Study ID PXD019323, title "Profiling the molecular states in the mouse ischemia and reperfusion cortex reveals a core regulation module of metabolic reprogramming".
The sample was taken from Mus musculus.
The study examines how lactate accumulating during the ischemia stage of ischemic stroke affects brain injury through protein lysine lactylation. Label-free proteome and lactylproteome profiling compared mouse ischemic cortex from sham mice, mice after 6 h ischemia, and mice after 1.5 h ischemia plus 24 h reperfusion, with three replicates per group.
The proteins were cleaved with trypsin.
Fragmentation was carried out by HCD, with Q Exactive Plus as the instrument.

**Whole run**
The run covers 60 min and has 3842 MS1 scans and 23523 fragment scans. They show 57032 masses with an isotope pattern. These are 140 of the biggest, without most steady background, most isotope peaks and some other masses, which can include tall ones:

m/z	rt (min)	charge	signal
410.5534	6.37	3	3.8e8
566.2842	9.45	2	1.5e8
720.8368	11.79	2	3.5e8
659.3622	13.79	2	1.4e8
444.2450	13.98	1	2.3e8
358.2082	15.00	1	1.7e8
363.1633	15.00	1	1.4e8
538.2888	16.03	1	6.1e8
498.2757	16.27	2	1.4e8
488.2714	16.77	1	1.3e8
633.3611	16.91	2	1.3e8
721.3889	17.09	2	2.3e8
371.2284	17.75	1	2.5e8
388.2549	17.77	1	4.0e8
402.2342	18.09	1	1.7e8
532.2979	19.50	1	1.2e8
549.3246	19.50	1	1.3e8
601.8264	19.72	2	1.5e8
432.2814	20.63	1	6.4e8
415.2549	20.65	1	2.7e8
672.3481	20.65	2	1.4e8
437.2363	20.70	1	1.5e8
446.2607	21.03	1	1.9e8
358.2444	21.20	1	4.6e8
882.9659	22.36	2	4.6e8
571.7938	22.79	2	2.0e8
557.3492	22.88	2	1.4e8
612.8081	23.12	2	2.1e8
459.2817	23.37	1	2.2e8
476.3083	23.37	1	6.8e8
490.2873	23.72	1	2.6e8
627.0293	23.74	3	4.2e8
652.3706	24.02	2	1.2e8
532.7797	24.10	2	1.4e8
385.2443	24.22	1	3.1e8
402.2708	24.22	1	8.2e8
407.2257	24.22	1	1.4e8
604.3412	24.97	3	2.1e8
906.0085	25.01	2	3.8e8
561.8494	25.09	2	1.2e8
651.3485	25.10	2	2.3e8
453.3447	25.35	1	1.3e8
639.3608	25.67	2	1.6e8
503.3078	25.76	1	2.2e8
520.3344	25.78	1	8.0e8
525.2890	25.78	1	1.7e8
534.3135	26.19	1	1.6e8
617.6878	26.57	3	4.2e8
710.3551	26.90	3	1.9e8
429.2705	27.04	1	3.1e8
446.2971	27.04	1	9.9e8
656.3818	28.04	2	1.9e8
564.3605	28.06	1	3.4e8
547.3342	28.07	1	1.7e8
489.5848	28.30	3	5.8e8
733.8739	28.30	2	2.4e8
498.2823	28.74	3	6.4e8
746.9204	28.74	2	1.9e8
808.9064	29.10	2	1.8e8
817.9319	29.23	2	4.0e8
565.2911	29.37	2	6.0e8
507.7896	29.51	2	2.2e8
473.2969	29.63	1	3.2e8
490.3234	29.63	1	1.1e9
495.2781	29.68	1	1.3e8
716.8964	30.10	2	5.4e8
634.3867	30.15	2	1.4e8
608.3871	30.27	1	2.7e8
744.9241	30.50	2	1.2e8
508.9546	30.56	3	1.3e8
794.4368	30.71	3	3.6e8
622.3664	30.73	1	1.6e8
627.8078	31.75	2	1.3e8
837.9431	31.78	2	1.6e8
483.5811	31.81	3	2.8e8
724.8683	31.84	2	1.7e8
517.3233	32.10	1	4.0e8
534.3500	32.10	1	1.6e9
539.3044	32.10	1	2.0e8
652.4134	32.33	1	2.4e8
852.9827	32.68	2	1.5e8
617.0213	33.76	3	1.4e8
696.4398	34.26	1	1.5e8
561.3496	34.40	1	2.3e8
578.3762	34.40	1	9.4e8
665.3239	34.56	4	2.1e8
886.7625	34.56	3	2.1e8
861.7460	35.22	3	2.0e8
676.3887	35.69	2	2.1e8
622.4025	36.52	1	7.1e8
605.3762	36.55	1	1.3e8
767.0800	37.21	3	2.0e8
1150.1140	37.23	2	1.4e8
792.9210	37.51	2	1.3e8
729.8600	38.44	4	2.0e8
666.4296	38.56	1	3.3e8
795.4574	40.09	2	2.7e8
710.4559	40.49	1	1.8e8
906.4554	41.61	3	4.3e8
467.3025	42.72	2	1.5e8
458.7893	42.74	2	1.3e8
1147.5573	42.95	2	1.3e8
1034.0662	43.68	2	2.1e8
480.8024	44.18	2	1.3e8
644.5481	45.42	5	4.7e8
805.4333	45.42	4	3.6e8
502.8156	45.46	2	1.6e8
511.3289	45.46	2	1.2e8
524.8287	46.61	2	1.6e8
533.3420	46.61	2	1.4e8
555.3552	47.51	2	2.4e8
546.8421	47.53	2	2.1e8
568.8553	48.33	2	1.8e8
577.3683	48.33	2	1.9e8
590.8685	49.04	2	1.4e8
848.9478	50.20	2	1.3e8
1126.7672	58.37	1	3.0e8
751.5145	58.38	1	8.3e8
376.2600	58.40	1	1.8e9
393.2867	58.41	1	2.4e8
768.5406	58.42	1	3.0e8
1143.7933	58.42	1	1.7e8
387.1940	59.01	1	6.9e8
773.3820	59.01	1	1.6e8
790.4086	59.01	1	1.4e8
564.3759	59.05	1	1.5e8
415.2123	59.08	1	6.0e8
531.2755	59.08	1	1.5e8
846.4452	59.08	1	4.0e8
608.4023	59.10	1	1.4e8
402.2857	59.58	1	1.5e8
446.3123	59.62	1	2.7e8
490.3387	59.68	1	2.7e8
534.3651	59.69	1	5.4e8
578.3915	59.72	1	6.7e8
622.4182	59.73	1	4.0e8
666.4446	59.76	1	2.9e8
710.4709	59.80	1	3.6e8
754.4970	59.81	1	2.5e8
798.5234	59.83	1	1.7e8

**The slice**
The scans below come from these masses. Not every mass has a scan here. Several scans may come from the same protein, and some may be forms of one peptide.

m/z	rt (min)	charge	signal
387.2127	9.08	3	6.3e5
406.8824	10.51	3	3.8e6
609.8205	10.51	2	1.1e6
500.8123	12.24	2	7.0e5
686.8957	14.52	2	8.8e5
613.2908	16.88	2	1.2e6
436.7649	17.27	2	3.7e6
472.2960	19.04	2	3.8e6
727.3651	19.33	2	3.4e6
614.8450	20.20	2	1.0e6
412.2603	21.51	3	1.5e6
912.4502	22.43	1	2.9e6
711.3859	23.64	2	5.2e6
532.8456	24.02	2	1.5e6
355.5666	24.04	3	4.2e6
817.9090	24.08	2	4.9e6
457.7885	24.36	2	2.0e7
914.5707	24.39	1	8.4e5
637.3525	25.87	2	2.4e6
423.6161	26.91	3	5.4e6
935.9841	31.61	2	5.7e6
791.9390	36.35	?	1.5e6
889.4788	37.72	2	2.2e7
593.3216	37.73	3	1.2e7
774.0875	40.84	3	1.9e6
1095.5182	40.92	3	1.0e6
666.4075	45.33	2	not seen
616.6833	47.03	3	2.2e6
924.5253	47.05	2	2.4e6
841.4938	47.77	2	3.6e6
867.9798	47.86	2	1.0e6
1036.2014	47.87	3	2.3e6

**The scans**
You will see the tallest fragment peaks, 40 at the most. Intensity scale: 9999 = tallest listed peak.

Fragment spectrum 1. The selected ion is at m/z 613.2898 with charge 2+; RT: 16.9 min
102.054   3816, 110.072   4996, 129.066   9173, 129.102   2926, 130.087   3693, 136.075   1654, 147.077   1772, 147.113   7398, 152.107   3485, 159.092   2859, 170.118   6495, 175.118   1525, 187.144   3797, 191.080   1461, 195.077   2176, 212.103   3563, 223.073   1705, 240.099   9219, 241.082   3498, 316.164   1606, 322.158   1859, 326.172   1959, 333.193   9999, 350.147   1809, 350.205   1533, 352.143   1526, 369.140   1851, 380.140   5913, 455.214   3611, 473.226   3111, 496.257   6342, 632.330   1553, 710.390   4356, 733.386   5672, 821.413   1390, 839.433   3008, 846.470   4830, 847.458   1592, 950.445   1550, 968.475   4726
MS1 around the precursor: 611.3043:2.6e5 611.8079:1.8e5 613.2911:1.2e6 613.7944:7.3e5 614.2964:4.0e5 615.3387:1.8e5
Possible identities: {"EQEEK[hydroxyisobutyryl]YWK": "highly likely, 90%"}
Source protein: Microtubule-associated protein 1A (Map1a, Q9QYR6)
Explained peaks:
102.054: a1
129.102: y1-H2O
130.087: y1-NH3
136.075: Y immonium
147.113: y1
159.092: W immonium
240.099: b2-H2O
241.082: b2-NH3
316.164: y2-NH3
333.193: y2
369.140: b3-H2O
455.214: int. EEK[hydroxyisobutyryl]-H2O
473.226: int. EEK[hydroxyisobutyryl]
496.257: y3
710.390: y4
839.433: y5
968.475: y6

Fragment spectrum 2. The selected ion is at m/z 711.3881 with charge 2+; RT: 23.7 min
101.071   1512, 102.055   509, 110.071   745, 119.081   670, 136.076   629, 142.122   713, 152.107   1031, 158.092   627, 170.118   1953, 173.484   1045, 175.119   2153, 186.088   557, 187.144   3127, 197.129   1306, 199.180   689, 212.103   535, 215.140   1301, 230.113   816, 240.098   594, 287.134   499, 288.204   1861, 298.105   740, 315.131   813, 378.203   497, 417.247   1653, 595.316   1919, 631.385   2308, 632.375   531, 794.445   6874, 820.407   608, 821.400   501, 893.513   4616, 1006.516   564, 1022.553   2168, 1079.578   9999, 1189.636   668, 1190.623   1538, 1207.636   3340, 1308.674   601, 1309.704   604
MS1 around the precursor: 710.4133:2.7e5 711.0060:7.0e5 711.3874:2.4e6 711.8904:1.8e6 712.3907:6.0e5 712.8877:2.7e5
Possible identities: {"LTQGEVYK[hydroxyisobutyryl]ELR": "highly likely, 90%"}
Source protein: Fatty acid synthase (Fasn, P19096)
Explained peaks:
101.071: Q immonium
102.055: E immonium
136.076: Y immonium
158.092: y1-NH3
175.119: y1
186.088: int. QG
187.144: a2
197.129: b2-H2O
212.103: int. TQ-H2O
215.140: b2
230.113: int. TQ
287.134: int. TQG
288.204: y2
315.131: int. QGE
378.203: int. YK[hydroxyisobutyryl]
417.247: y3
595.316: y9-H2O^2
631.385: y4
794.445: y5
893.513: y6
1022.553: y7
1079.578: y8
1189.636: y9-H2O
1207.636: y9
1308.674: y10

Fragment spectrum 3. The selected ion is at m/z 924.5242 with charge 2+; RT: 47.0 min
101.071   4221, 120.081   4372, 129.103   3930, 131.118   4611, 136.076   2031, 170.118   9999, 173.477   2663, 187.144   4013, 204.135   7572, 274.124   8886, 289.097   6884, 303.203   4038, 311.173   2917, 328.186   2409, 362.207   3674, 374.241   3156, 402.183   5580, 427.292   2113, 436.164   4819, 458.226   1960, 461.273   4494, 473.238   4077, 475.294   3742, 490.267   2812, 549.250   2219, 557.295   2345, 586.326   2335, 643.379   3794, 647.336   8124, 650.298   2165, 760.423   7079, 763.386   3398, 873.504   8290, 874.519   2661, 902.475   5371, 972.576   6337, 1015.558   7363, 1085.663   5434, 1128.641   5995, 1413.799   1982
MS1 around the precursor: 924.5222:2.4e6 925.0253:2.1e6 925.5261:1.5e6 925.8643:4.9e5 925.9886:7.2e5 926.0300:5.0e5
Possible identities: {"IC[Carbamidomethyl]QFK[hydroxyisobutyryl]LVLLGESAVGK": "highly likely, 90%"}
Source protein: Ras-related protein Rab-5B (Rab5b, P61021) (or a close relative)
Explained peaks:
101.071: Q immonium
120.081: F immonium
129.103: y1-H2O
204.135: y2
274.124: b2
289.097: int. C[Carbamidomethyl]Q
303.203: y3
362.207: int. FK[hydroxyisobutyryl]
374.241: y4
402.183: b3
427.292: int. K[hydroxyisobutyryl]LV
436.164: int. C[Carbamidomethyl]QF
461.273: y5
475.294: int. FK[hydroxyisobutyryl]L
490.267: int. QFK[hydroxyisobutyryl]
549.250: b4
647.336: y7
650.298: int. C[Carbamidomethyl]QFK[hydroxyisobutyryl]
760.423: y8
763.386: b5
873.504: y9
972.576: y10
1085.663: y11

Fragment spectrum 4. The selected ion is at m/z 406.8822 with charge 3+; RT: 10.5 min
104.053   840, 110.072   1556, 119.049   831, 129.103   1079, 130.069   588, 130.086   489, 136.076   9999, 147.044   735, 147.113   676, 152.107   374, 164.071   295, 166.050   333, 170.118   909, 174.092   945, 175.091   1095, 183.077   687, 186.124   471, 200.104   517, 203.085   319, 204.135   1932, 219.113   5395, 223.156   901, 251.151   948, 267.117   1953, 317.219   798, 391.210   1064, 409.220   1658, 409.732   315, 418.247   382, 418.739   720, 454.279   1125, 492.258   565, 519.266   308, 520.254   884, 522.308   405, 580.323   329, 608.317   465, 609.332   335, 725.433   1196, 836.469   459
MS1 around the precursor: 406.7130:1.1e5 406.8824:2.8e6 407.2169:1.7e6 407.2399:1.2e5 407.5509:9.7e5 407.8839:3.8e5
Possible identities: {"YMAQGK[hydroxyisobutyryl]HIGK": "highly likely, 90%"}
Source protein: Fatty acid synthase (Fasn, P19096)
Explained peaks:
104.053: M immonium
110.072: H immonium
129.103: y1-H2O
130.086: y1-NH3
136.076: Y immonium
147.113: y1
175.091: int. MA-CO
186.124: y2-H2O
200.104: int. AQ
203.085: int. MA
204.135: y2
223.156: int. HI-CO
251.151: int. HI
267.117: a2
317.219: y3
409.220: int. GK[hydroxyisobutyryl]H
418.739: y7-NH3^2
454.279: y4
522.308: int. GK[hydroxyisobutyryl]HI
725.433: y6
836.469: y7-NH3

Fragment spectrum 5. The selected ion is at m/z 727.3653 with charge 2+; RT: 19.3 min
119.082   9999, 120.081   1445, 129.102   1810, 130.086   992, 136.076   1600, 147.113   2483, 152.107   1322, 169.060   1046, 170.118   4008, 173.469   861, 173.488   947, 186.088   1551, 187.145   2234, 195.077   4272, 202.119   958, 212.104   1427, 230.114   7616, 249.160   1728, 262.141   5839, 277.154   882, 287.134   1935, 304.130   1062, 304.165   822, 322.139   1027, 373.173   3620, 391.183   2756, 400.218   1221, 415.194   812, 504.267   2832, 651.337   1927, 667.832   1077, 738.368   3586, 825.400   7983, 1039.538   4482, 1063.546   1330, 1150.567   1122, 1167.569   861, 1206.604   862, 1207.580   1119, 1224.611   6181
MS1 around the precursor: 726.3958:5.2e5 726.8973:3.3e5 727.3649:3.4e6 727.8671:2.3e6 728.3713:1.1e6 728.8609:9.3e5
Possible identities: {"TQGQK[hydroxyisobutyryl]SSFLEDK": "highly likely, 90%"}
Source protein: Microtubule-associated protein 1A (Map1a, Q9QYR6)
Explained peaks:
120.081: F immonium
129.102: y1-H2O
130.086: y1-NH3
147.113: y1
186.088: int. QG
202.119: a2
212.104: b2-H2O
230.114: b2
262.141: y2
287.134: b3
304.130: int. SSF-H2O
322.139: int. SSF
373.173: y3-H2O
391.183: y3
400.218: int. GQK[hydroxyisobutyryl]
415.194: b4
504.267: y4
651.337: y5
667.832: y11-H2O^2
738.368: y6
825.400: y7
1039.538: y8
1063.546: b9
1150.567: y9-NH3
1206.604: y10-H2O
1207.580: y10-NH3
1224.611: y10

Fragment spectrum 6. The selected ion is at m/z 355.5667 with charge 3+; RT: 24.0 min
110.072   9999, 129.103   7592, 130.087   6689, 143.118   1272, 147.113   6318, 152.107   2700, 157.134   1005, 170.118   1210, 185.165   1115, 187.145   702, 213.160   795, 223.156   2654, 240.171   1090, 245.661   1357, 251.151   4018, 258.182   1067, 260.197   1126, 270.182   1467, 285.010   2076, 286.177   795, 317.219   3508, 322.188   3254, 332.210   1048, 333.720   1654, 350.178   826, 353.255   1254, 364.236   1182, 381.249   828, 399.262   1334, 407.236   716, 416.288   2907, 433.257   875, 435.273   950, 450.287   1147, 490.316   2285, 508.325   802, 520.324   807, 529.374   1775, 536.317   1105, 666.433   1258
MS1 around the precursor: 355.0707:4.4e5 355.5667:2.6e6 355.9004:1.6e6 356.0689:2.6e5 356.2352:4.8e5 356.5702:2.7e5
Possible identities: {"K[hydroxyisobutyryl]ALHLVGLK": "highly likely, 90%"}
Source protein: Fatty acid synthase (Fasn, P19096)
Explained peaks:
110.072: H immonium
129.103: y1-H2O
130.087: y1-NH3
147.113: y1
185.165: int. LV-CO
187.145: a1
213.160: int. LV
223.156: int. LH-CO
251.151: int. LH
258.182: a2
260.197: y2
270.182: int. LVG
286.177: b2
317.219: y3
322.188: int. ALH
333.720: y6^2
364.236: int. LHL
381.249: b3-H2O
399.262: b3
416.288: y4
435.273: int. ALHL
508.325: a4
529.374: y5
536.317: b4
666.433: y6

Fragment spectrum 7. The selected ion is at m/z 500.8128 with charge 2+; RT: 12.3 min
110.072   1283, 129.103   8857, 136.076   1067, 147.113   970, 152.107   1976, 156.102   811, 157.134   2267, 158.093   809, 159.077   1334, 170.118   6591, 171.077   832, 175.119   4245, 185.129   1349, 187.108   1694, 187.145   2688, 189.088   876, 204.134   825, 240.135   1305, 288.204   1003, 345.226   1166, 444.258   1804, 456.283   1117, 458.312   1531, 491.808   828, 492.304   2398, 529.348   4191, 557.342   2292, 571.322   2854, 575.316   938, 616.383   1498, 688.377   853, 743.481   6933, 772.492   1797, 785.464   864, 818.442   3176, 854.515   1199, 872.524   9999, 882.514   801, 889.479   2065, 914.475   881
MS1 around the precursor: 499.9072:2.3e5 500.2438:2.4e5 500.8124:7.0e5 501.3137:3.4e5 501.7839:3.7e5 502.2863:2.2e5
Possible identities: {"KEK[hydroxyisobutyryl]ALGIR": "highly likely, 90%"}
Source protein: Protein S100-A13 (S100a13, P97352)
Explained peaks:
158.093: y1-NH3
175.119: y1
240.135: b2-H2O
288.204: y2
345.226: y3
456.283: int. K[hydroxyisobutyryl]ALG
458.312: y4
491.808: precursor-H2O^2
492.304: precursor-NH3^2
529.348: y5
743.481: y6
854.515: y7-H2O
872.524: y7

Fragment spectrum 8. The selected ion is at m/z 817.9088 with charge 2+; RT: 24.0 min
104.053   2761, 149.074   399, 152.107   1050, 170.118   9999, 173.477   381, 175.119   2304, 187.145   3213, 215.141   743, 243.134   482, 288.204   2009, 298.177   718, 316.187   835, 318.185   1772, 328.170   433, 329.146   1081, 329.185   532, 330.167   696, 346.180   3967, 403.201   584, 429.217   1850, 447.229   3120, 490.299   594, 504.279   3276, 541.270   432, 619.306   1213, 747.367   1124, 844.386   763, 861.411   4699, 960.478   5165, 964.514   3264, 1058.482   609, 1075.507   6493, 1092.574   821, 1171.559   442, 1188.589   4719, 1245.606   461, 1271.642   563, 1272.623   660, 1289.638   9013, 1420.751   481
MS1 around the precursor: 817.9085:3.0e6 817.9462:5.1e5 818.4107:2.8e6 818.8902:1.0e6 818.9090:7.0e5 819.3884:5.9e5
Possible identities: {"MK[hydroxyisobutyryl]TLDVNQDSELR": "highly likely, 90%"}
Source protein: Protein S100-A13 (S100a13, P97352)
Explained peaks:
104.053: M immonium
175.119: y1
187.145: int. TL-CO
215.141: int. TL
243.134: int. EL
288.204: y2
298.177: int. K[hydroxyisobutyryl]T-H2O
316.187: int. K[hydroxyisobutyryl]T
318.185: a2
328.170: b2-H2O
329.146: int. DVN
330.167: int. TLD
346.180: b2
429.217: b3-H2O
447.229: b3
504.279: y4
619.306: y5
747.367: y6
844.386: y7-NH3
861.411: y7
960.478: y8
1058.482: y9-NH3
1075.507: y9
1171.559: y10-NH3
1188.589: y10
1289.638: y11

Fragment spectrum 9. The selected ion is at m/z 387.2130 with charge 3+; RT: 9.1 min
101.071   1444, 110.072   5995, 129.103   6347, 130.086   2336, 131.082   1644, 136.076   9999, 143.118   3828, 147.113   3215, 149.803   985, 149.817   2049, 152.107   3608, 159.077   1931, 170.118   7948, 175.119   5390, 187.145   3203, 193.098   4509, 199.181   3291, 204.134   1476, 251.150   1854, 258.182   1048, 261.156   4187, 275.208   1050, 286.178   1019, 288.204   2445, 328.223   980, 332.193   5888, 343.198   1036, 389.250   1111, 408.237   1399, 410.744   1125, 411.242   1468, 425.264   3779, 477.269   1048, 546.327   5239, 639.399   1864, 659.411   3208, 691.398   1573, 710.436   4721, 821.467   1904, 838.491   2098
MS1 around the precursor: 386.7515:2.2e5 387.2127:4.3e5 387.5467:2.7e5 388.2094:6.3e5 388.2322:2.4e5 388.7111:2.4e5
Possible identities: {"TGYQAK[hydroxyisobutyryl]HIR": "highly likely, 90%"}
Source protein: Fatty acid synthase (Fasn, P19096)
Explained peaks:
101.071: Q immonium
110.072: H immonium
131.082: a2
136.076: Y immonium
159.077: b2
175.119: y1
288.204: y2
408.237: y3-NH3
411.242: y6-NH3^2
425.264: y3
639.399: y4
710.436: y5
821.467: y6-NH3
838.491: y6

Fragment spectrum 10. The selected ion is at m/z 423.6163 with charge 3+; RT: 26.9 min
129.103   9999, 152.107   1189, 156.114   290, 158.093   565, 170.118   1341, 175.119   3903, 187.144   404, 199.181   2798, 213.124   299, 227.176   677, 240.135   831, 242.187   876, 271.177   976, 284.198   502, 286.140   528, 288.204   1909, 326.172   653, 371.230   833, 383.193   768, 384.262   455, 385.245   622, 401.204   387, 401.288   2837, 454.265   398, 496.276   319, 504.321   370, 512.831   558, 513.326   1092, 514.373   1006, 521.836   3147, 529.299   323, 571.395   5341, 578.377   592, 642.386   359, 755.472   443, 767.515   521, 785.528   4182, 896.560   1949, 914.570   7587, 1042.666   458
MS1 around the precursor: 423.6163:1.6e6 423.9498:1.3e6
Possible identities: {"LLKEK[hydroxyisobutyryl]GLLLR": "highly likely, 90%"}
Source protein: NAD-dependent protein deacetylase sirtuin-2 (Sirt2, Q8VDQ8)
Explained peaks:
158.093: y1-NH3
175.119: y1
199.181: a2
227.176: b2
242.187: int. LK
271.177: y2-NH3
284.198: int. GLL
288.204: y2
371.230: int. LKE
383.193: int. EK[hydroxyisobutyryl]G-H2O
384.262: y3-NH3
385.245: int. K[hydroxyisobutyryl]GL
401.204: int. EK[hydroxyisobutyryl]G
401.288: y3
512.831: y8-H2O^2
513.326: y8-NH3^2
514.373: y4
521.836: y8^2
529.299: int. KEK[hydroxyisobutyryl]G
571.395: y5
578.377: y9^2
755.472: b6
785.528: y6
896.560: y7-H2O
914.570: y7
1042.666: y8

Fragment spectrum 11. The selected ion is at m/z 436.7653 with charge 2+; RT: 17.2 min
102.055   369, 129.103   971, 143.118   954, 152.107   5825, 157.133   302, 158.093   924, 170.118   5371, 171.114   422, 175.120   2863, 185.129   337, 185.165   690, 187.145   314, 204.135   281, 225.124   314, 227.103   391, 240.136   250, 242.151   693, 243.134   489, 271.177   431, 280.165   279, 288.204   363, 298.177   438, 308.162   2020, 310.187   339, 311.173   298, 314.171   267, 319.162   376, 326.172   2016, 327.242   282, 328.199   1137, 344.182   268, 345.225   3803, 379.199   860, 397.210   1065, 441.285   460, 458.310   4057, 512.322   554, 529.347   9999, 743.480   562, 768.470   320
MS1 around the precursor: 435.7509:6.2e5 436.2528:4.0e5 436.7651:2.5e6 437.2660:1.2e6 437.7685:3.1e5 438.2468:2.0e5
Relative to scan 7, the neutral mass is about 128.09 Da lighter. Shared peaks include scan 7's y1, y2, y3, y4, y5 and y6.
Possible identities: {"EK[hydroxyisobutyryl]ALGIR": "highly likely, 90%"}
Source protein: Protein S100-A13 (S100a13, P97352)
Explained peaks:
102.055: a1
143.118: int. LG-CO
157.133: int. AL-CO
158.093: y1-NH3
171.114: int. LG
175.120: y1
185.129: int. AL
242.151: int. ALG
271.177: y2-NH3
288.204: y2
326.172: b2-H2O
328.199: y3-NH3
344.182: b2
345.225: y3
397.210: b3-H2O
441.285: y4-NH3
458.310: y4
512.322: y5-NH3
529.347: y5
743.480: y6

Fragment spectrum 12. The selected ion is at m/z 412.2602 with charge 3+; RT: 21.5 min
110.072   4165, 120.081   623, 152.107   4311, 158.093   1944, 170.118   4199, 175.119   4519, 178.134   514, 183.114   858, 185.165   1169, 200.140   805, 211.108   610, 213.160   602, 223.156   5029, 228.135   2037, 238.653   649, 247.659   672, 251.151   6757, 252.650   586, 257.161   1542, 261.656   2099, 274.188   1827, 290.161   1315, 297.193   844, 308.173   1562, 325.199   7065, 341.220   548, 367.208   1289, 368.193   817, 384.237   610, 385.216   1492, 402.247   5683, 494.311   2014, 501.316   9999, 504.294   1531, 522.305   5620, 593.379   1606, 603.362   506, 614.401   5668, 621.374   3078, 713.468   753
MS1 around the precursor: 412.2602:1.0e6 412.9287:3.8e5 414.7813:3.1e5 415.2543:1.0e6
Possible identities: {"HIGK[hydroxyisobutyryl]VLVQVR": "highly likely, 90%"}
Source protein: Fatty acid synthase (Fasn, P19096)
Explained peaks:
110.072: H immonium
158.093: y1-NH3
175.119: y1
185.165: int. VL-CO
200.140: int. VQ-CO
213.160: int. VL
223.156: a2
228.135: int. VQ
251.151: b2
252.650: b4-H2O^2
257.161: y2-NH3
261.656: b4^2
274.188: y2
290.161: b3-H2O
308.173: b3
341.220: int. LVQ
384.237: y3-H2O
402.247: y3
494.311: a4
501.316: y4
504.294: b4-H2O
522.305: b4
593.379: a5
603.362: b5-H2O
614.401: y5
621.374: b5
713.468: y6

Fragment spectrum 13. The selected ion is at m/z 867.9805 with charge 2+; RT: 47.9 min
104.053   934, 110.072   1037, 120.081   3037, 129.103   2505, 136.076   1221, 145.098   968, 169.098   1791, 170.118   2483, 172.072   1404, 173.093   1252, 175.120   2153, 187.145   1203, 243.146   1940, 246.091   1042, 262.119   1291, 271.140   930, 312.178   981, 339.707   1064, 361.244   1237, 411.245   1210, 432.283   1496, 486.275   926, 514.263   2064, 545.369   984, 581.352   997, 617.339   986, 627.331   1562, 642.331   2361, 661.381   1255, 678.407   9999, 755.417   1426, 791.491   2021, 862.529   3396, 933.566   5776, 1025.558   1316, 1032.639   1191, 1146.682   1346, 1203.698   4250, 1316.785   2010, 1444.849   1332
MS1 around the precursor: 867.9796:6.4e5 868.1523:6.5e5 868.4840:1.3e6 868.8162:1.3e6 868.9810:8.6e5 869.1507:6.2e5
Possible identities: {"TAMNVNDLFLAIAK[hydroxyisobutyryl]K": "less likely, 35%", "TAMNVNDLFLAIAKK[hydroxyisobutyryl]": "less likely, 5%", "anything else": "about even, 60%"}
These differ only in where the modification sits.
Source protein: Ras-related protein Rab-5B (Rab5b, P61021), if the peptide is right
Explained peaks for the leading candidate:
104.053: M immonium
120.081: F immonium
129.103: y1-H2O
145.098: a2
173.093: b2
361.244: y2
432.283: y3
545.369: y4

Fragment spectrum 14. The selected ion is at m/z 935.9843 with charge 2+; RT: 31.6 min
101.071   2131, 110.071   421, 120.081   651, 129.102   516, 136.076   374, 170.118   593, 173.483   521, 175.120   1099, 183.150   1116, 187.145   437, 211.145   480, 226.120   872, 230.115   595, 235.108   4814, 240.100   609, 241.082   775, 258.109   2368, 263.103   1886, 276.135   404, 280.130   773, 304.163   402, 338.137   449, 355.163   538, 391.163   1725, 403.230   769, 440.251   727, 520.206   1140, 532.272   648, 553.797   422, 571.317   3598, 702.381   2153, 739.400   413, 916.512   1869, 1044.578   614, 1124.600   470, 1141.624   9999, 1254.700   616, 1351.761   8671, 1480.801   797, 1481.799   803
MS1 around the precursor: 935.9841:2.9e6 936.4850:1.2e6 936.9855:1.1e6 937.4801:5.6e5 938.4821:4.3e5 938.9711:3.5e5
Possible identities: {"DFQEPLPQK[hydroxyisobutyryl]GLEVER": "highly likely, 90%"}
Source protein: Microtubule-associated protein 1A (Map1a, Q9QYR6)
Explained peaks:
101.071: Q immonium
120.081: F immonium
175.120: y1
183.150: int. PL-CO
211.145: int. PL
226.120: int. PQ
230.115: int. QE-CO
235.108: a2
240.100: int. QE-H2O
258.109: int. QE
263.103: b2
276.135: int. FQ
304.163: y2
355.163: int. QEP
391.163: b3
403.230: y3
440.251: int. PQK[hydroxyisobutyryl]
520.206: b4
532.272: y4
571.317: y9^2
702.381: y6
739.400: int. PQK[hydroxyisobutyryl]GLE
916.512: y7
1044.578: y8
1124.600: y9-NH3
1141.624: y9
1254.700: y10
1351.761: y11
1480.801: y12
1481.799: y12 isotope

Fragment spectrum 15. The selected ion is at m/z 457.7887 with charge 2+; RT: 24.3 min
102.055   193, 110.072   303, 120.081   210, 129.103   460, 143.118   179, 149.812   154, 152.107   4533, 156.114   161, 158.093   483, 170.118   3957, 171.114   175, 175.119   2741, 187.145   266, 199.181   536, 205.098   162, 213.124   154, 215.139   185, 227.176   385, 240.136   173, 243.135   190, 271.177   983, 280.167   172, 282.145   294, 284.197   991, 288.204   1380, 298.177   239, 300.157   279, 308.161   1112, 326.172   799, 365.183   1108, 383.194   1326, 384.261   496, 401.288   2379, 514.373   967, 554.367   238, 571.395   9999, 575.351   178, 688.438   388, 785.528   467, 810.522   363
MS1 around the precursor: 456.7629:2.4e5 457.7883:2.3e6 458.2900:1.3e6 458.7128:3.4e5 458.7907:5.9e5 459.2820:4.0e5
Compared with scan 10, the neutral mass is about 354.26 Da lighter. The peaks in common include scan 10's y1, y2, y3, y4, y5 and y6.
Possible identities: {"EK[hydroxyisobutyryl]GLLLR": "highly likely, 90%"}
Source protein: NAD-dependent protein deacetylase sirtuin-2 (Sirt2, Q8VDQ8)
Explained peaks:
102.055: a1
143.118: int. GL-CO
158.093: y1-NH3
171.114: int. GL
175.119: y1
199.181: int. LL-CO
227.176: int. LL
271.177: y2-NH3
284.197: int. GLL
288.204: y2
326.172: b2-H2O
383.194: b3-H2O
384.261: y3-NH3
401.288: y3
514.373: y4
554.367: y5-NH3
571.395: y5
785.528: y6

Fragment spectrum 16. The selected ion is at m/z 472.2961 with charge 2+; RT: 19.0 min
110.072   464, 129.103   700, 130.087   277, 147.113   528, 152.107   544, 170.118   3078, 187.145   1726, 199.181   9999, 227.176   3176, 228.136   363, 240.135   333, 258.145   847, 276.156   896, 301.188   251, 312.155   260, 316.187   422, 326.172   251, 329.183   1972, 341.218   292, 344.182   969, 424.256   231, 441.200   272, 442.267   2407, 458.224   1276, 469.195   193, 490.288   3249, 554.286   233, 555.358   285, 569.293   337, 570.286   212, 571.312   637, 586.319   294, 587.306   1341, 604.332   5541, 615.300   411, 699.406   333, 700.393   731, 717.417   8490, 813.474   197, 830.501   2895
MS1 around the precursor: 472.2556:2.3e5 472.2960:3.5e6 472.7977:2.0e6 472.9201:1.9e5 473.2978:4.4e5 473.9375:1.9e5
Possible identities: {"LLINK[hydroxyisobutyryl]EK": "highly likely, 90%"}
Source protein: NAD-dependent protein deacetylase sirtuin-2 (Sirt2, Q8VDQ8)
Explained peaks:
129.103: y1-H2O
130.087: y1-NH3
147.113: y1
199.181: a2
227.176: b2
228.136: int. IN
258.145: y2-H2O
276.156: y2
301.188: int. NK[hydroxyisobutyryl]-CO
316.187: int. K[hydroxyisobutyryl]E-CO
326.172: int. K[hydroxyisobutyryl]E-H2O
329.183: int. NK[hydroxyisobutyryl]
341.218: int. LIN
344.182: int. K[hydroxyisobutyryl]E
442.267: int. INK[hydroxyisobutyryl]
458.224: int. NK[hydroxyisobutyryl]E
490.288: y3
571.312: int. INK[hydroxyisobutyryl]E
586.319: y4-H2O
587.306: y4-NH3
604.332: y4
699.406: y5-H2O
700.393: y5-NH3
717.417: y5
813.474: y6-NH3
830.501: y6

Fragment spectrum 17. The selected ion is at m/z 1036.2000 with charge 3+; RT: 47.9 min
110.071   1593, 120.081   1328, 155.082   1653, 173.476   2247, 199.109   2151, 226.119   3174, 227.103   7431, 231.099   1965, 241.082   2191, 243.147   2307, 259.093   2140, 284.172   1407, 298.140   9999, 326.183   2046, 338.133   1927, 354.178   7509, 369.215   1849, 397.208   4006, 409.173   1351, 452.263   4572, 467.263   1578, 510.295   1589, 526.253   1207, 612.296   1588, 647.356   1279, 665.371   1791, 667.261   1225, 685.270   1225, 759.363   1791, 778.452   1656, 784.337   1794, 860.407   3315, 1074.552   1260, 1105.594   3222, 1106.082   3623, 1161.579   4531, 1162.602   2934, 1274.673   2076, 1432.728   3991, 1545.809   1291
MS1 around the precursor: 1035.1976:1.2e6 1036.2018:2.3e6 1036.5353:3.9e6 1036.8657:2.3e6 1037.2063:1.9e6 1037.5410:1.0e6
Possible identities: {"EEEPEAVLPGAQPTLISAISK[hydroxyisobutyryl]TFC[Carbamidomethyl]PAHK": "highly likely, 90%"}
Source protein: Fatty acid synthase (Fasn, P19096)
Explained peaks:
110.071: H immonium
120.081: F immonium
155.082: int. PG
199.109: int. PT
226.119: int. QP
227.103: int. EP
231.099: a2
241.082: b2-H2O
259.093: b2
284.172: y2
298.140: y5-NH3^2
354.178: int. PGAQ
397.208: int. PEAV
452.263: y4
510.295: int. PEAVL
612.296: y5
667.261: b6-H2O
685.270: b6
759.363: y6
784.337: b7
860.407: y7
1074.552: y8
1105.594: y20^2
1161.579: y9
1274.673: y10
1432.728: y12
1545.809: y13

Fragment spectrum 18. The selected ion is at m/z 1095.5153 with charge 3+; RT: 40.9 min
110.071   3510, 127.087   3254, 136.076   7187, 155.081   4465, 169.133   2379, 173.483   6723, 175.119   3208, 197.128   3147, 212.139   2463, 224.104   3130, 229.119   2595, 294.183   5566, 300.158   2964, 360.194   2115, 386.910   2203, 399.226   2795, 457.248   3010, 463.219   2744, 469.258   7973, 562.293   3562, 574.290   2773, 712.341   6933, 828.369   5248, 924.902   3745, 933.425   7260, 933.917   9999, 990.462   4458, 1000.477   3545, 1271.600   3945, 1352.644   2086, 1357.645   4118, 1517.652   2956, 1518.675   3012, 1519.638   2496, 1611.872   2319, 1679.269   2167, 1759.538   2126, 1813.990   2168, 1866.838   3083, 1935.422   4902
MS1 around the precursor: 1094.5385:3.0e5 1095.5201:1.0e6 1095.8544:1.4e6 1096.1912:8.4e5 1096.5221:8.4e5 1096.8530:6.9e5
Possible identities: not identified

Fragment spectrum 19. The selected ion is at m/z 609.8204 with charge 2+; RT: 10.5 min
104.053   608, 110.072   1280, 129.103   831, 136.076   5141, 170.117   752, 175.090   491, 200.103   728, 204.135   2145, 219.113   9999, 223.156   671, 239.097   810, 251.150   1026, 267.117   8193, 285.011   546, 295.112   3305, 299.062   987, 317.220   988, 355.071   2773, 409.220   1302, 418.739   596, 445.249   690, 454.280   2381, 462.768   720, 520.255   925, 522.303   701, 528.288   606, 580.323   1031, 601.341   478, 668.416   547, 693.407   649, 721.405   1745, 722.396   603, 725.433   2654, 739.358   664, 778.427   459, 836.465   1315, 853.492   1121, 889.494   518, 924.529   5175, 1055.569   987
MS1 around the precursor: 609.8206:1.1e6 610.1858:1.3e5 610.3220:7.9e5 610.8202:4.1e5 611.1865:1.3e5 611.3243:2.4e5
The same neutral mass as scan 4, in a different charge state and at about the same time. Recurring here: scan 4's y2, y3, y4 and y6.
Possible identities: {"YMAQGK[hydroxyisobutyryl]HIGK": "highly likely, 90%"}
Source protein: Fatty acid synthase (Fasn, P19096)
Explained peaks:
104.053: M immonium
110.072: H immonium
129.103: y1-H2O
136.076: Y immonium
200.103: int. AQ
204.135: y2
223.156: int. HI-CO
251.150: int. HI
267.117: a2
295.112: b2
317.220: y3
409.220: int. GK[hydroxyisobutyryl]H
418.739: y7-NH3^2
454.280: y4
462.768: y8^2
522.303: int. GK[hydroxyisobutyryl]HI
528.288: y9^2
668.416: y5
725.433: y6
836.465: y7-NH3
853.492: y7
924.529: y8
1055.569: y9

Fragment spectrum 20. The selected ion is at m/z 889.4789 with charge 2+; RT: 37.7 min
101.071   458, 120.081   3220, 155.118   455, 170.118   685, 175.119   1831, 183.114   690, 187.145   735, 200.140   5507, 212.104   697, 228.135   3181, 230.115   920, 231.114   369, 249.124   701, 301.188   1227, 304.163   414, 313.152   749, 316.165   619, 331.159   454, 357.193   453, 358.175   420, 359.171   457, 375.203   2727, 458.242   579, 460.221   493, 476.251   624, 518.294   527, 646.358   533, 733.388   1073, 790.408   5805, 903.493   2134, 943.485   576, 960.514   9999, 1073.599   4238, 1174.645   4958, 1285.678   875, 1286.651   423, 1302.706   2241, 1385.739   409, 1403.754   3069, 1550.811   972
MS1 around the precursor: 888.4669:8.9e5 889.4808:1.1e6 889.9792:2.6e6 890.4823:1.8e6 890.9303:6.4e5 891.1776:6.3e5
Possible identities: {"NLFTQTLGLGSQK[hydroxyisobutyryl]ER": "highly likely, 90%"}
Source protein: NAD-dependent protein deacetylase sirtuin-2 (Sirt2, Q8VDQ8)
Explained peaks:
101.071: Q immonium
120.081: F immonium
175.119: y1
200.140: a2
212.104: int. TQ-H2O
228.135: b2
230.115: int. TQ
231.114: int. FT-H2O
249.124: int. FT
304.163: y2
357.193: b3-H2O
358.175: b3-NH3
375.203: b3
458.242: b4-H2O
476.251: b4
518.294: y3
646.358: y4
733.388: y5
790.408: y6
903.493: y7
943.485: y8-NH3
960.514: y8
1073.599: y9
1174.645: y10
1285.678: y11-NH3
1302.706: y11
1385.739: y12-H2O
1403.754: y12
1550.811: y13

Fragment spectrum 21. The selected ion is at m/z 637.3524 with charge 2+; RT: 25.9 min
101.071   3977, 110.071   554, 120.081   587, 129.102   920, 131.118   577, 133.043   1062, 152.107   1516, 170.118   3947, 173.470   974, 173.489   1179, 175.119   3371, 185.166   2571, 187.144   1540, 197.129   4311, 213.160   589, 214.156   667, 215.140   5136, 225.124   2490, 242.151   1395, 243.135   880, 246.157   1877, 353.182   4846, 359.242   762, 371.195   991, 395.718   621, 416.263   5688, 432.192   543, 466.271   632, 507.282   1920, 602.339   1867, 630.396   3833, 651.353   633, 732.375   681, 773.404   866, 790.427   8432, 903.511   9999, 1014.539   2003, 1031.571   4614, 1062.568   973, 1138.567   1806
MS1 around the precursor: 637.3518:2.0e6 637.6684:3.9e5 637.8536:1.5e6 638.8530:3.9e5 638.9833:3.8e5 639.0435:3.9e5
Possible identities: {"ELQLC[Carbamidomethyl]K[hydroxyisobutyryl]GLAR": "highly likely, 90%"}
Source protein: Fatty acid synthase (Fasn, P19096)
Explained peaks:
101.071: Q immonium
133.043: C(cam) immonium
175.119: y1
214.156: int. LQ-CO
215.140: a2
225.124: b2-H2O
242.151: int. LQ
243.135: b2
246.157: y2
353.182: b3-H2O
359.242: y3
371.195: b3
395.718: y6^2
416.263: y4
432.192: int. C[Carbamidomethyl]K[hydroxyisobutyryl]G
466.271: b4-H2O
630.396: y5
773.404: y6-NH3
790.427: y6
903.511: y7
1014.539: y8-NH3
1031.571: y8

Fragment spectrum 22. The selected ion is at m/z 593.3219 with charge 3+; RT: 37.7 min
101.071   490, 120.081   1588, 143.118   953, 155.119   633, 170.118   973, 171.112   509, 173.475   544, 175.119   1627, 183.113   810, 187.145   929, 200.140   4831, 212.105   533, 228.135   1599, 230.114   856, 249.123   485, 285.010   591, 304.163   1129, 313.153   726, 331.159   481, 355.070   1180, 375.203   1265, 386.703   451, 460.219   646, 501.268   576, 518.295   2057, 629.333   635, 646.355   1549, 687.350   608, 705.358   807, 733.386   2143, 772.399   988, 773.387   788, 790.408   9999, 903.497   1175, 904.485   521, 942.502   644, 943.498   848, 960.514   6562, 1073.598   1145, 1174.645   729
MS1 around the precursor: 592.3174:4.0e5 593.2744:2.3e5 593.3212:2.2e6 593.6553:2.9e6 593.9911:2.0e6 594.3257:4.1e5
The same neutral mass as scan 20, in a different charge state and at about the same time. Recurring here: that scan's y3, y4, y5, y6, y7, y8, y9 and y10.
Possible identities: {"NLFTQTLGLGSQK[hydroxyisobutyryl]ER": "highly likely, 90%"}
Source protein: NAD-dependent protein deacetylase sirtuin-2 (Sirt2, Q8VDQ8)
Explained peaks:
101.071: Q immonium
120.081: F immonium
143.118: int. LG-CO
171.112: int. LG
175.119: y1
200.140: a2
212.105: int. TQ-H2O
228.135: b2
230.114: int. TQ
249.123: int. FT
304.163: y2
313.153: int. TQT-H2O
331.159: int. TQT
375.203: b3
386.703: y6-H2O^2
501.268: y3-NH3
518.295: y3
629.333: y4-NH3
646.355: y4
687.350: b6-H2O
705.358: b6
733.386: y5
772.399: y6-H2O
773.387: y6-NH3
790.408: y6
903.497: y7
942.502: y8-H2O
960.514: y8
1073.598: y9
1174.645: y10

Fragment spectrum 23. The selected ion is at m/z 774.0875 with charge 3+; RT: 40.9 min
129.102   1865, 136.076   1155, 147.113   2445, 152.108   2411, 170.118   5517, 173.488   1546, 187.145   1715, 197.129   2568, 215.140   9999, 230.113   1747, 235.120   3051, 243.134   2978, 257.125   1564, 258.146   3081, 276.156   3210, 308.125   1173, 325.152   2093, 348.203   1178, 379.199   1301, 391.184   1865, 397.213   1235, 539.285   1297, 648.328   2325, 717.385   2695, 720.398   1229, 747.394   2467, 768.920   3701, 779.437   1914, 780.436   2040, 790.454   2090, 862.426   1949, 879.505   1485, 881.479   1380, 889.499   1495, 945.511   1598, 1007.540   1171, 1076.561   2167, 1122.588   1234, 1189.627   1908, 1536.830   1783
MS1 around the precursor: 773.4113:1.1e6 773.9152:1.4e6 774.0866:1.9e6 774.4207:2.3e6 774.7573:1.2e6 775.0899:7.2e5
Possible identities: {"ELATQQLPHLLK[hydroxyisobutyryl]DVGSLDEK": "highly likely, 90%"}
Source protein: Protein S100-A13 (S100a13, P97352)
Explained peaks:
129.102: y1-H2O
147.113: y1
215.140: a2
230.113: int. TQ
235.120: int. PH
243.134: b2
257.125: int. QQ
258.146: y2-H2O
276.156: y2
348.203: int. LPH
391.184: y3
397.213: b4-H2O
648.328: y6
720.398: y12^2
747.394: y7
768.920: y13^2
790.454: int. PHLLK[hydroxyisobutyryl]D
862.426: y8
881.479: b8
889.499: y15^2
1076.561: y9
1189.627: y10
1536.830: y13

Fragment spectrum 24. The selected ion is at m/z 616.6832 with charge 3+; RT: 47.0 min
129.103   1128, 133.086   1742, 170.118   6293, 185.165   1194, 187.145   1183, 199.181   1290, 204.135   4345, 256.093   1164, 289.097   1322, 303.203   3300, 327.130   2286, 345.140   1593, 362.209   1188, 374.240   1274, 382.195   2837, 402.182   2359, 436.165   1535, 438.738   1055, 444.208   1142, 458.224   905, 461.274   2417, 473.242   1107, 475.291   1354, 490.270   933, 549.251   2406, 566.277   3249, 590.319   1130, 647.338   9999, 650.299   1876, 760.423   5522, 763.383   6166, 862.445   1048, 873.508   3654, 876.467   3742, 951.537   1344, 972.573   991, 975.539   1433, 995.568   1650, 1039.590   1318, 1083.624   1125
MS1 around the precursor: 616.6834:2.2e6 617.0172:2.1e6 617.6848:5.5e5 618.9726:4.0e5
Same neutral mass as scan 3, in a different charge state and at about the same time. Recurring here: scan 3's y2, y3, y4, y5, y7, y8, y9 and y10.
Possible identities: {"IC[Carbamidomethyl]QFK[hydroxyisobutyryl]LVLLGESAVGK": "highly likely, 90%"}
Source protein: Ras-related protein Rab-5B (Rab5b, P61021) (or a close relative)
Explained peaks:
129.103: y1-H2O
204.135: y2
289.097: int. C[Carbamidomethyl]Q
303.203: y3
345.140: int. GESA
362.209: int. FK[hydroxyisobutyryl]
374.240: y4
382.195: b5^2
402.182: b3
436.165: int. C[Carbamidomethyl]QF
438.738: b6^2
461.274: y5
475.291: int. FK[hydroxyisobutyryl]L
490.270: int. QFK[hydroxyisobutyryl]
549.251: b4
590.319: y6
647.338: y7
650.299: int. C[Carbamidomethyl]QFK[hydroxyisobutyryl]
760.423: y8
763.383: b5
873.508: y9
876.467: b6
972.573: y10
975.539: b7

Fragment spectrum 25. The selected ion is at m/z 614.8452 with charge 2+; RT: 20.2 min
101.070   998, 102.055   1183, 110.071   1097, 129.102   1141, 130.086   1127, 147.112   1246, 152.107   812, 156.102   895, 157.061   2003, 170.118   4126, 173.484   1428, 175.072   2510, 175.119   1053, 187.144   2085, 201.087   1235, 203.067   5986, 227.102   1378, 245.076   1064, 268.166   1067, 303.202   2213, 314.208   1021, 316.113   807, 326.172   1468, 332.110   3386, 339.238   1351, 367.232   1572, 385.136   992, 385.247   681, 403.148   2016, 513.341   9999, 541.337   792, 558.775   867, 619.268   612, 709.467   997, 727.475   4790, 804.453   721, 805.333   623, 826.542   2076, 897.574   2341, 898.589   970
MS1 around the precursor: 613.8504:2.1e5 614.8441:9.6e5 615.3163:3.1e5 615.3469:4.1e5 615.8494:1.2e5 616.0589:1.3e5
Possible identities: {"SDEAVK[hydroxyisobutyryl]PLGVK": "highly likely, 90%"}
Source protein: Fatty acid synthase (Fasn, P19096)
Explained peaks:
102.055: E immonium
129.102: y1-H2O
130.086: y1-NH3
147.112: y1
175.072: a2
201.087: int. EA
203.067: b2
245.076: int. DE
268.166: int. PLG
303.202: y3
314.208: int. VK[hydroxyisobutyryl]
316.113: int. DEA
332.110: b3
367.232: int. PLGV
385.136: b4-H2O
385.247: int. AVK[hydroxyisobutyryl]
403.148: b4
513.341: y5
727.475: y6
826.542: y7
897.574: y8

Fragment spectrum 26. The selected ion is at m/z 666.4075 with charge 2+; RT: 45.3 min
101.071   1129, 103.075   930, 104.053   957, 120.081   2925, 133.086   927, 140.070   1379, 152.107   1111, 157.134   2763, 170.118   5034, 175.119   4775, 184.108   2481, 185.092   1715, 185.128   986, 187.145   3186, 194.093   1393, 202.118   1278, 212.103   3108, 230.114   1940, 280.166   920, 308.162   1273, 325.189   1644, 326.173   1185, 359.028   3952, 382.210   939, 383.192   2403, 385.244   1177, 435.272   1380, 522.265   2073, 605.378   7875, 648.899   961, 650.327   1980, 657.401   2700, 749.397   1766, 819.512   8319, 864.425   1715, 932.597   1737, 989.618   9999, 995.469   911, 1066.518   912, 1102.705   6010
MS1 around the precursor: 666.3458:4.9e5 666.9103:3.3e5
Possible identities: {"QTLGLK[hydroxyisobutyryl]GLFLR": "highly likely, 90%"}
Source protein: 1-phosphatidylinositol 4,5-bisphosphate phosphodiesterase eta-2 (Plch2, A2AP18)
Explained peaks:
101.071: a1
120.081: F immonium
175.119: y1
202.118: a2
212.103: b2-H2O
230.114: b2
325.189: b3-H2O
326.173: b3-NH3
382.210: b4-H2O
383.192: b4-NH3
385.244: int. GLK[hydroxyisobutyryl]
435.272: y3
605.378: y5
657.401: precursor-H2O^2
819.512: y6
932.597: y7
989.618: y8
1102.705: y9

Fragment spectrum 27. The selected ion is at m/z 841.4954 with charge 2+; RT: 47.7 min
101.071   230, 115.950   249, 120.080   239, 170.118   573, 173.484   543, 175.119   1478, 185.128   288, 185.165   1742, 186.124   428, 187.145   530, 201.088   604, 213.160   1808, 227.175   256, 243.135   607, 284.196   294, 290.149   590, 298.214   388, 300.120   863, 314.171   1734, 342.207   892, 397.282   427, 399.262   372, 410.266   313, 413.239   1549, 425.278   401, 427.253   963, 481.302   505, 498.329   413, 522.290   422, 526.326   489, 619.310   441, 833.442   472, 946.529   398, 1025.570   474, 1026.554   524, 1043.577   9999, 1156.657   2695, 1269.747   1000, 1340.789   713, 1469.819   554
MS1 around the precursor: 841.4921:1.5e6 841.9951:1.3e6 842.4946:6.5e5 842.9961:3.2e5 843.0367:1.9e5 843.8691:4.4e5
Possible identities: {"VLEALLPLK[hydroxyisobutyryl]SLEDR": "highly likely, 90%"}
Source protein: Fatty acid synthase (Fasn, P19096)
Explained peaks:
175.119: y1
185.128: int. AL
185.165: a2
201.088: int. EA
213.160: b2
227.175: int. LL
243.135: int. LE
290.149: y2
298.214: int. ALL
314.171: int. LEA
342.207: b3
413.239: b4
425.278: int. PLK[hydroxyisobutyryl]
498.329: a5
522.290: y8^2
526.326: b5
619.310: y5
833.442: y6
946.529: y7
1025.570: y8-H2O
1026.554: y8-NH3
1043.577: y8
1156.657: y9
1269.747: y10
1340.789: y11
1469.819: y12

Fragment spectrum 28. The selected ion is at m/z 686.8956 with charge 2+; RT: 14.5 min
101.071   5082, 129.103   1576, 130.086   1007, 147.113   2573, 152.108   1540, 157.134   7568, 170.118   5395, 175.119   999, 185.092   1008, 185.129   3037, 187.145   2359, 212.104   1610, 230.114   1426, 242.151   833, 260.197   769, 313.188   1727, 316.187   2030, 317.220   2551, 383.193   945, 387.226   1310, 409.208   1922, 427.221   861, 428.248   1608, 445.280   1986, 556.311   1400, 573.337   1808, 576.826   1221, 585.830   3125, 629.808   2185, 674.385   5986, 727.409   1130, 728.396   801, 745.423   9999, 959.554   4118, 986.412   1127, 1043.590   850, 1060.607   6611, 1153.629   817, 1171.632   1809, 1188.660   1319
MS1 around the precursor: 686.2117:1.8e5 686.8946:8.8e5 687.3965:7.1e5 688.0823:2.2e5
Possible identities: {"ALQTK[hydroxyisobutyryl]ATQQGLK": "highly likely, 90%"}
Source protein: Fatty acid synthase (Fasn, P19096)
Explained peaks:
101.071: Q immonium
129.103: y1-H2O
130.086: y1-NH3
147.113: y1
157.134: a2
185.129: b2
212.104: int. QT-H2O
230.114: int. QT
242.151: int. LQ
260.197: y2
313.188: b3
316.187: int. TK[hydroxyisobutyryl]
317.220: y3
387.226: int. TK[hydroxyisobutyryl]A
428.248: y4-NH3
445.280: y4
556.311: y5-NH3
573.337: y5
585.830: y10-H2O^2
674.385: y6
727.409: y7-H2O
728.396: y7-NH3
745.423: y7
959.554: y8
1060.607: y9
1171.632: y10-NH3
1188.660: y10

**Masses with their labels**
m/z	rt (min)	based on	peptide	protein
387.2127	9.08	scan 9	TGYQAK[hydroxyisobutyryl]HIR	Fasn
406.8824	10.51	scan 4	YMAQGK[hydroxyisobutyryl]HIGK	Fasn
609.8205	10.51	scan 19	YMAQGK[hydroxyisobutyryl]HIGK	Fasn
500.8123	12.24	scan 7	KEK[hydroxyisobutyryl]ALGIR	S100a13
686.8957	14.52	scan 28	ALQTK[hydroxyisobutyryl]ATQQGLK	Fasn
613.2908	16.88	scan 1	EQEEK[hydroxyisobutyryl]YWK	Map1a
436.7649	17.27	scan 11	EK[hydroxyisobutyryl]ALGIR	S100a13
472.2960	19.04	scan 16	LLINK[hydroxyisobutyryl]EK	Sirt2
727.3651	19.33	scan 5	TQGQK[hydroxyisobutyryl]SSFLEDK	Map1a
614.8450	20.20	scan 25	SDEAVK[hydroxyisobutyryl]PLGVK	Fasn
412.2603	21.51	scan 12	HIGK[hydroxyisobutyryl]VLVQVR	Fasn
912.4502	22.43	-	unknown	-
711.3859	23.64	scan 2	LTQGEVYK[hydroxyisobutyryl]ELR	Fasn
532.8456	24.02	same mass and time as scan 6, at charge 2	K[hydroxyisobutyryl]ALHLVGLK	Fasn
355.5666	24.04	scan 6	K[hydroxyisobutyryl]ALHLVGLK	Fasn
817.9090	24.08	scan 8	MK[hydroxyisobutyryl]TLDVNQDSELR	S100a13
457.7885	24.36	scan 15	EK[hydroxyisobutyryl]GLLLR	Sirt2
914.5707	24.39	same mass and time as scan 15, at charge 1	EK[hydroxyisobutyryl]GLLLR	Sirt2
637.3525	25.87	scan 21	ELQLC[Carbamidomethyl]K[hydroxyisobutyryl]GLAR	Fasn
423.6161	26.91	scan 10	LLKEK[hydroxyisobutyryl]GLLLR	Sirt2
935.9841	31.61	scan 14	DFQEPLPQK[hydroxyisobutyryl]GLEVER	Map1a
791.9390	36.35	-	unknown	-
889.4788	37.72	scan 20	NLFTQTLGLGSQK[hydroxyisobutyryl]ER	Sirt2
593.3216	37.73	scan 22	NLFTQTLGLGSQK[hydroxyisobutyryl]ER	Sirt2
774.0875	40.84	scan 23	ELATQQLPHLLK[hydroxyisobutyryl]DVGSLDEK	S100a13
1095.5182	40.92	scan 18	unknown	-
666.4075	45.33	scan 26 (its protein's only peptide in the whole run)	QTLGLK[hydroxyisobutyryl]GLFLR	Plch2 (rests on one peptide)
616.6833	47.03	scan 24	IC[Carbamidomethyl]QFK[hydroxyisobutyryl]LVLLGESAVGK	Rab5b (or a close relative)
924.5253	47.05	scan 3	IC[Carbamidomethyl]QFK[hydroxyisobutyryl]LVLLGESAVGK	Rab5b (or a close relative)
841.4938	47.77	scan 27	VLEALLPLK[hydroxyisobutyryl]SLEDR	Fasn
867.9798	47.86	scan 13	TAMNVNDLFLAIAK[hydroxyisobutyryl]K (only a guess)	Rab5b, if the peptide is right
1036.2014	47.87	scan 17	EEEPEAVLPGAQPTLISAISK[hydroxyisobutyryl]TFC[Carbamidomethyl]PAHK	Fasn

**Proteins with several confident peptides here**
- Scans 1, 5 and 14: 3 peptides of Microtubule-associated protein 1A (Map1a, Q9QYR6). These scans cover residues 1556-1567, 1615-1622 and 1728-1742 of its 2776 residues.
- Scans 2, 4, 6, 9, 12, 17, 19, 21, 25, 27 and 28: 10 peptides of Fatty acid synthase (Fasn, P19096). These scans cover residues 523-533, 986-996, 1138-1159, 1378-1386, 1835-1878, 1915-1923 and 2376-2389 of its 2504 residues.
- Scans 7, 8, 11 and 23: 4 peptides of Protein S100-A13 (S100a13, P97352). These scans cover residues 40-72 and 89-96 of its 98 residues.
- Scans 10, 15, 16, 20 and 22: 4 peptides of NAD-dependent protein deacetylase sirtuin-2 (Sirt2, Q8VDQ8). These scans cover residues 43-57, 154-163 and 283-289 of its 389 residues.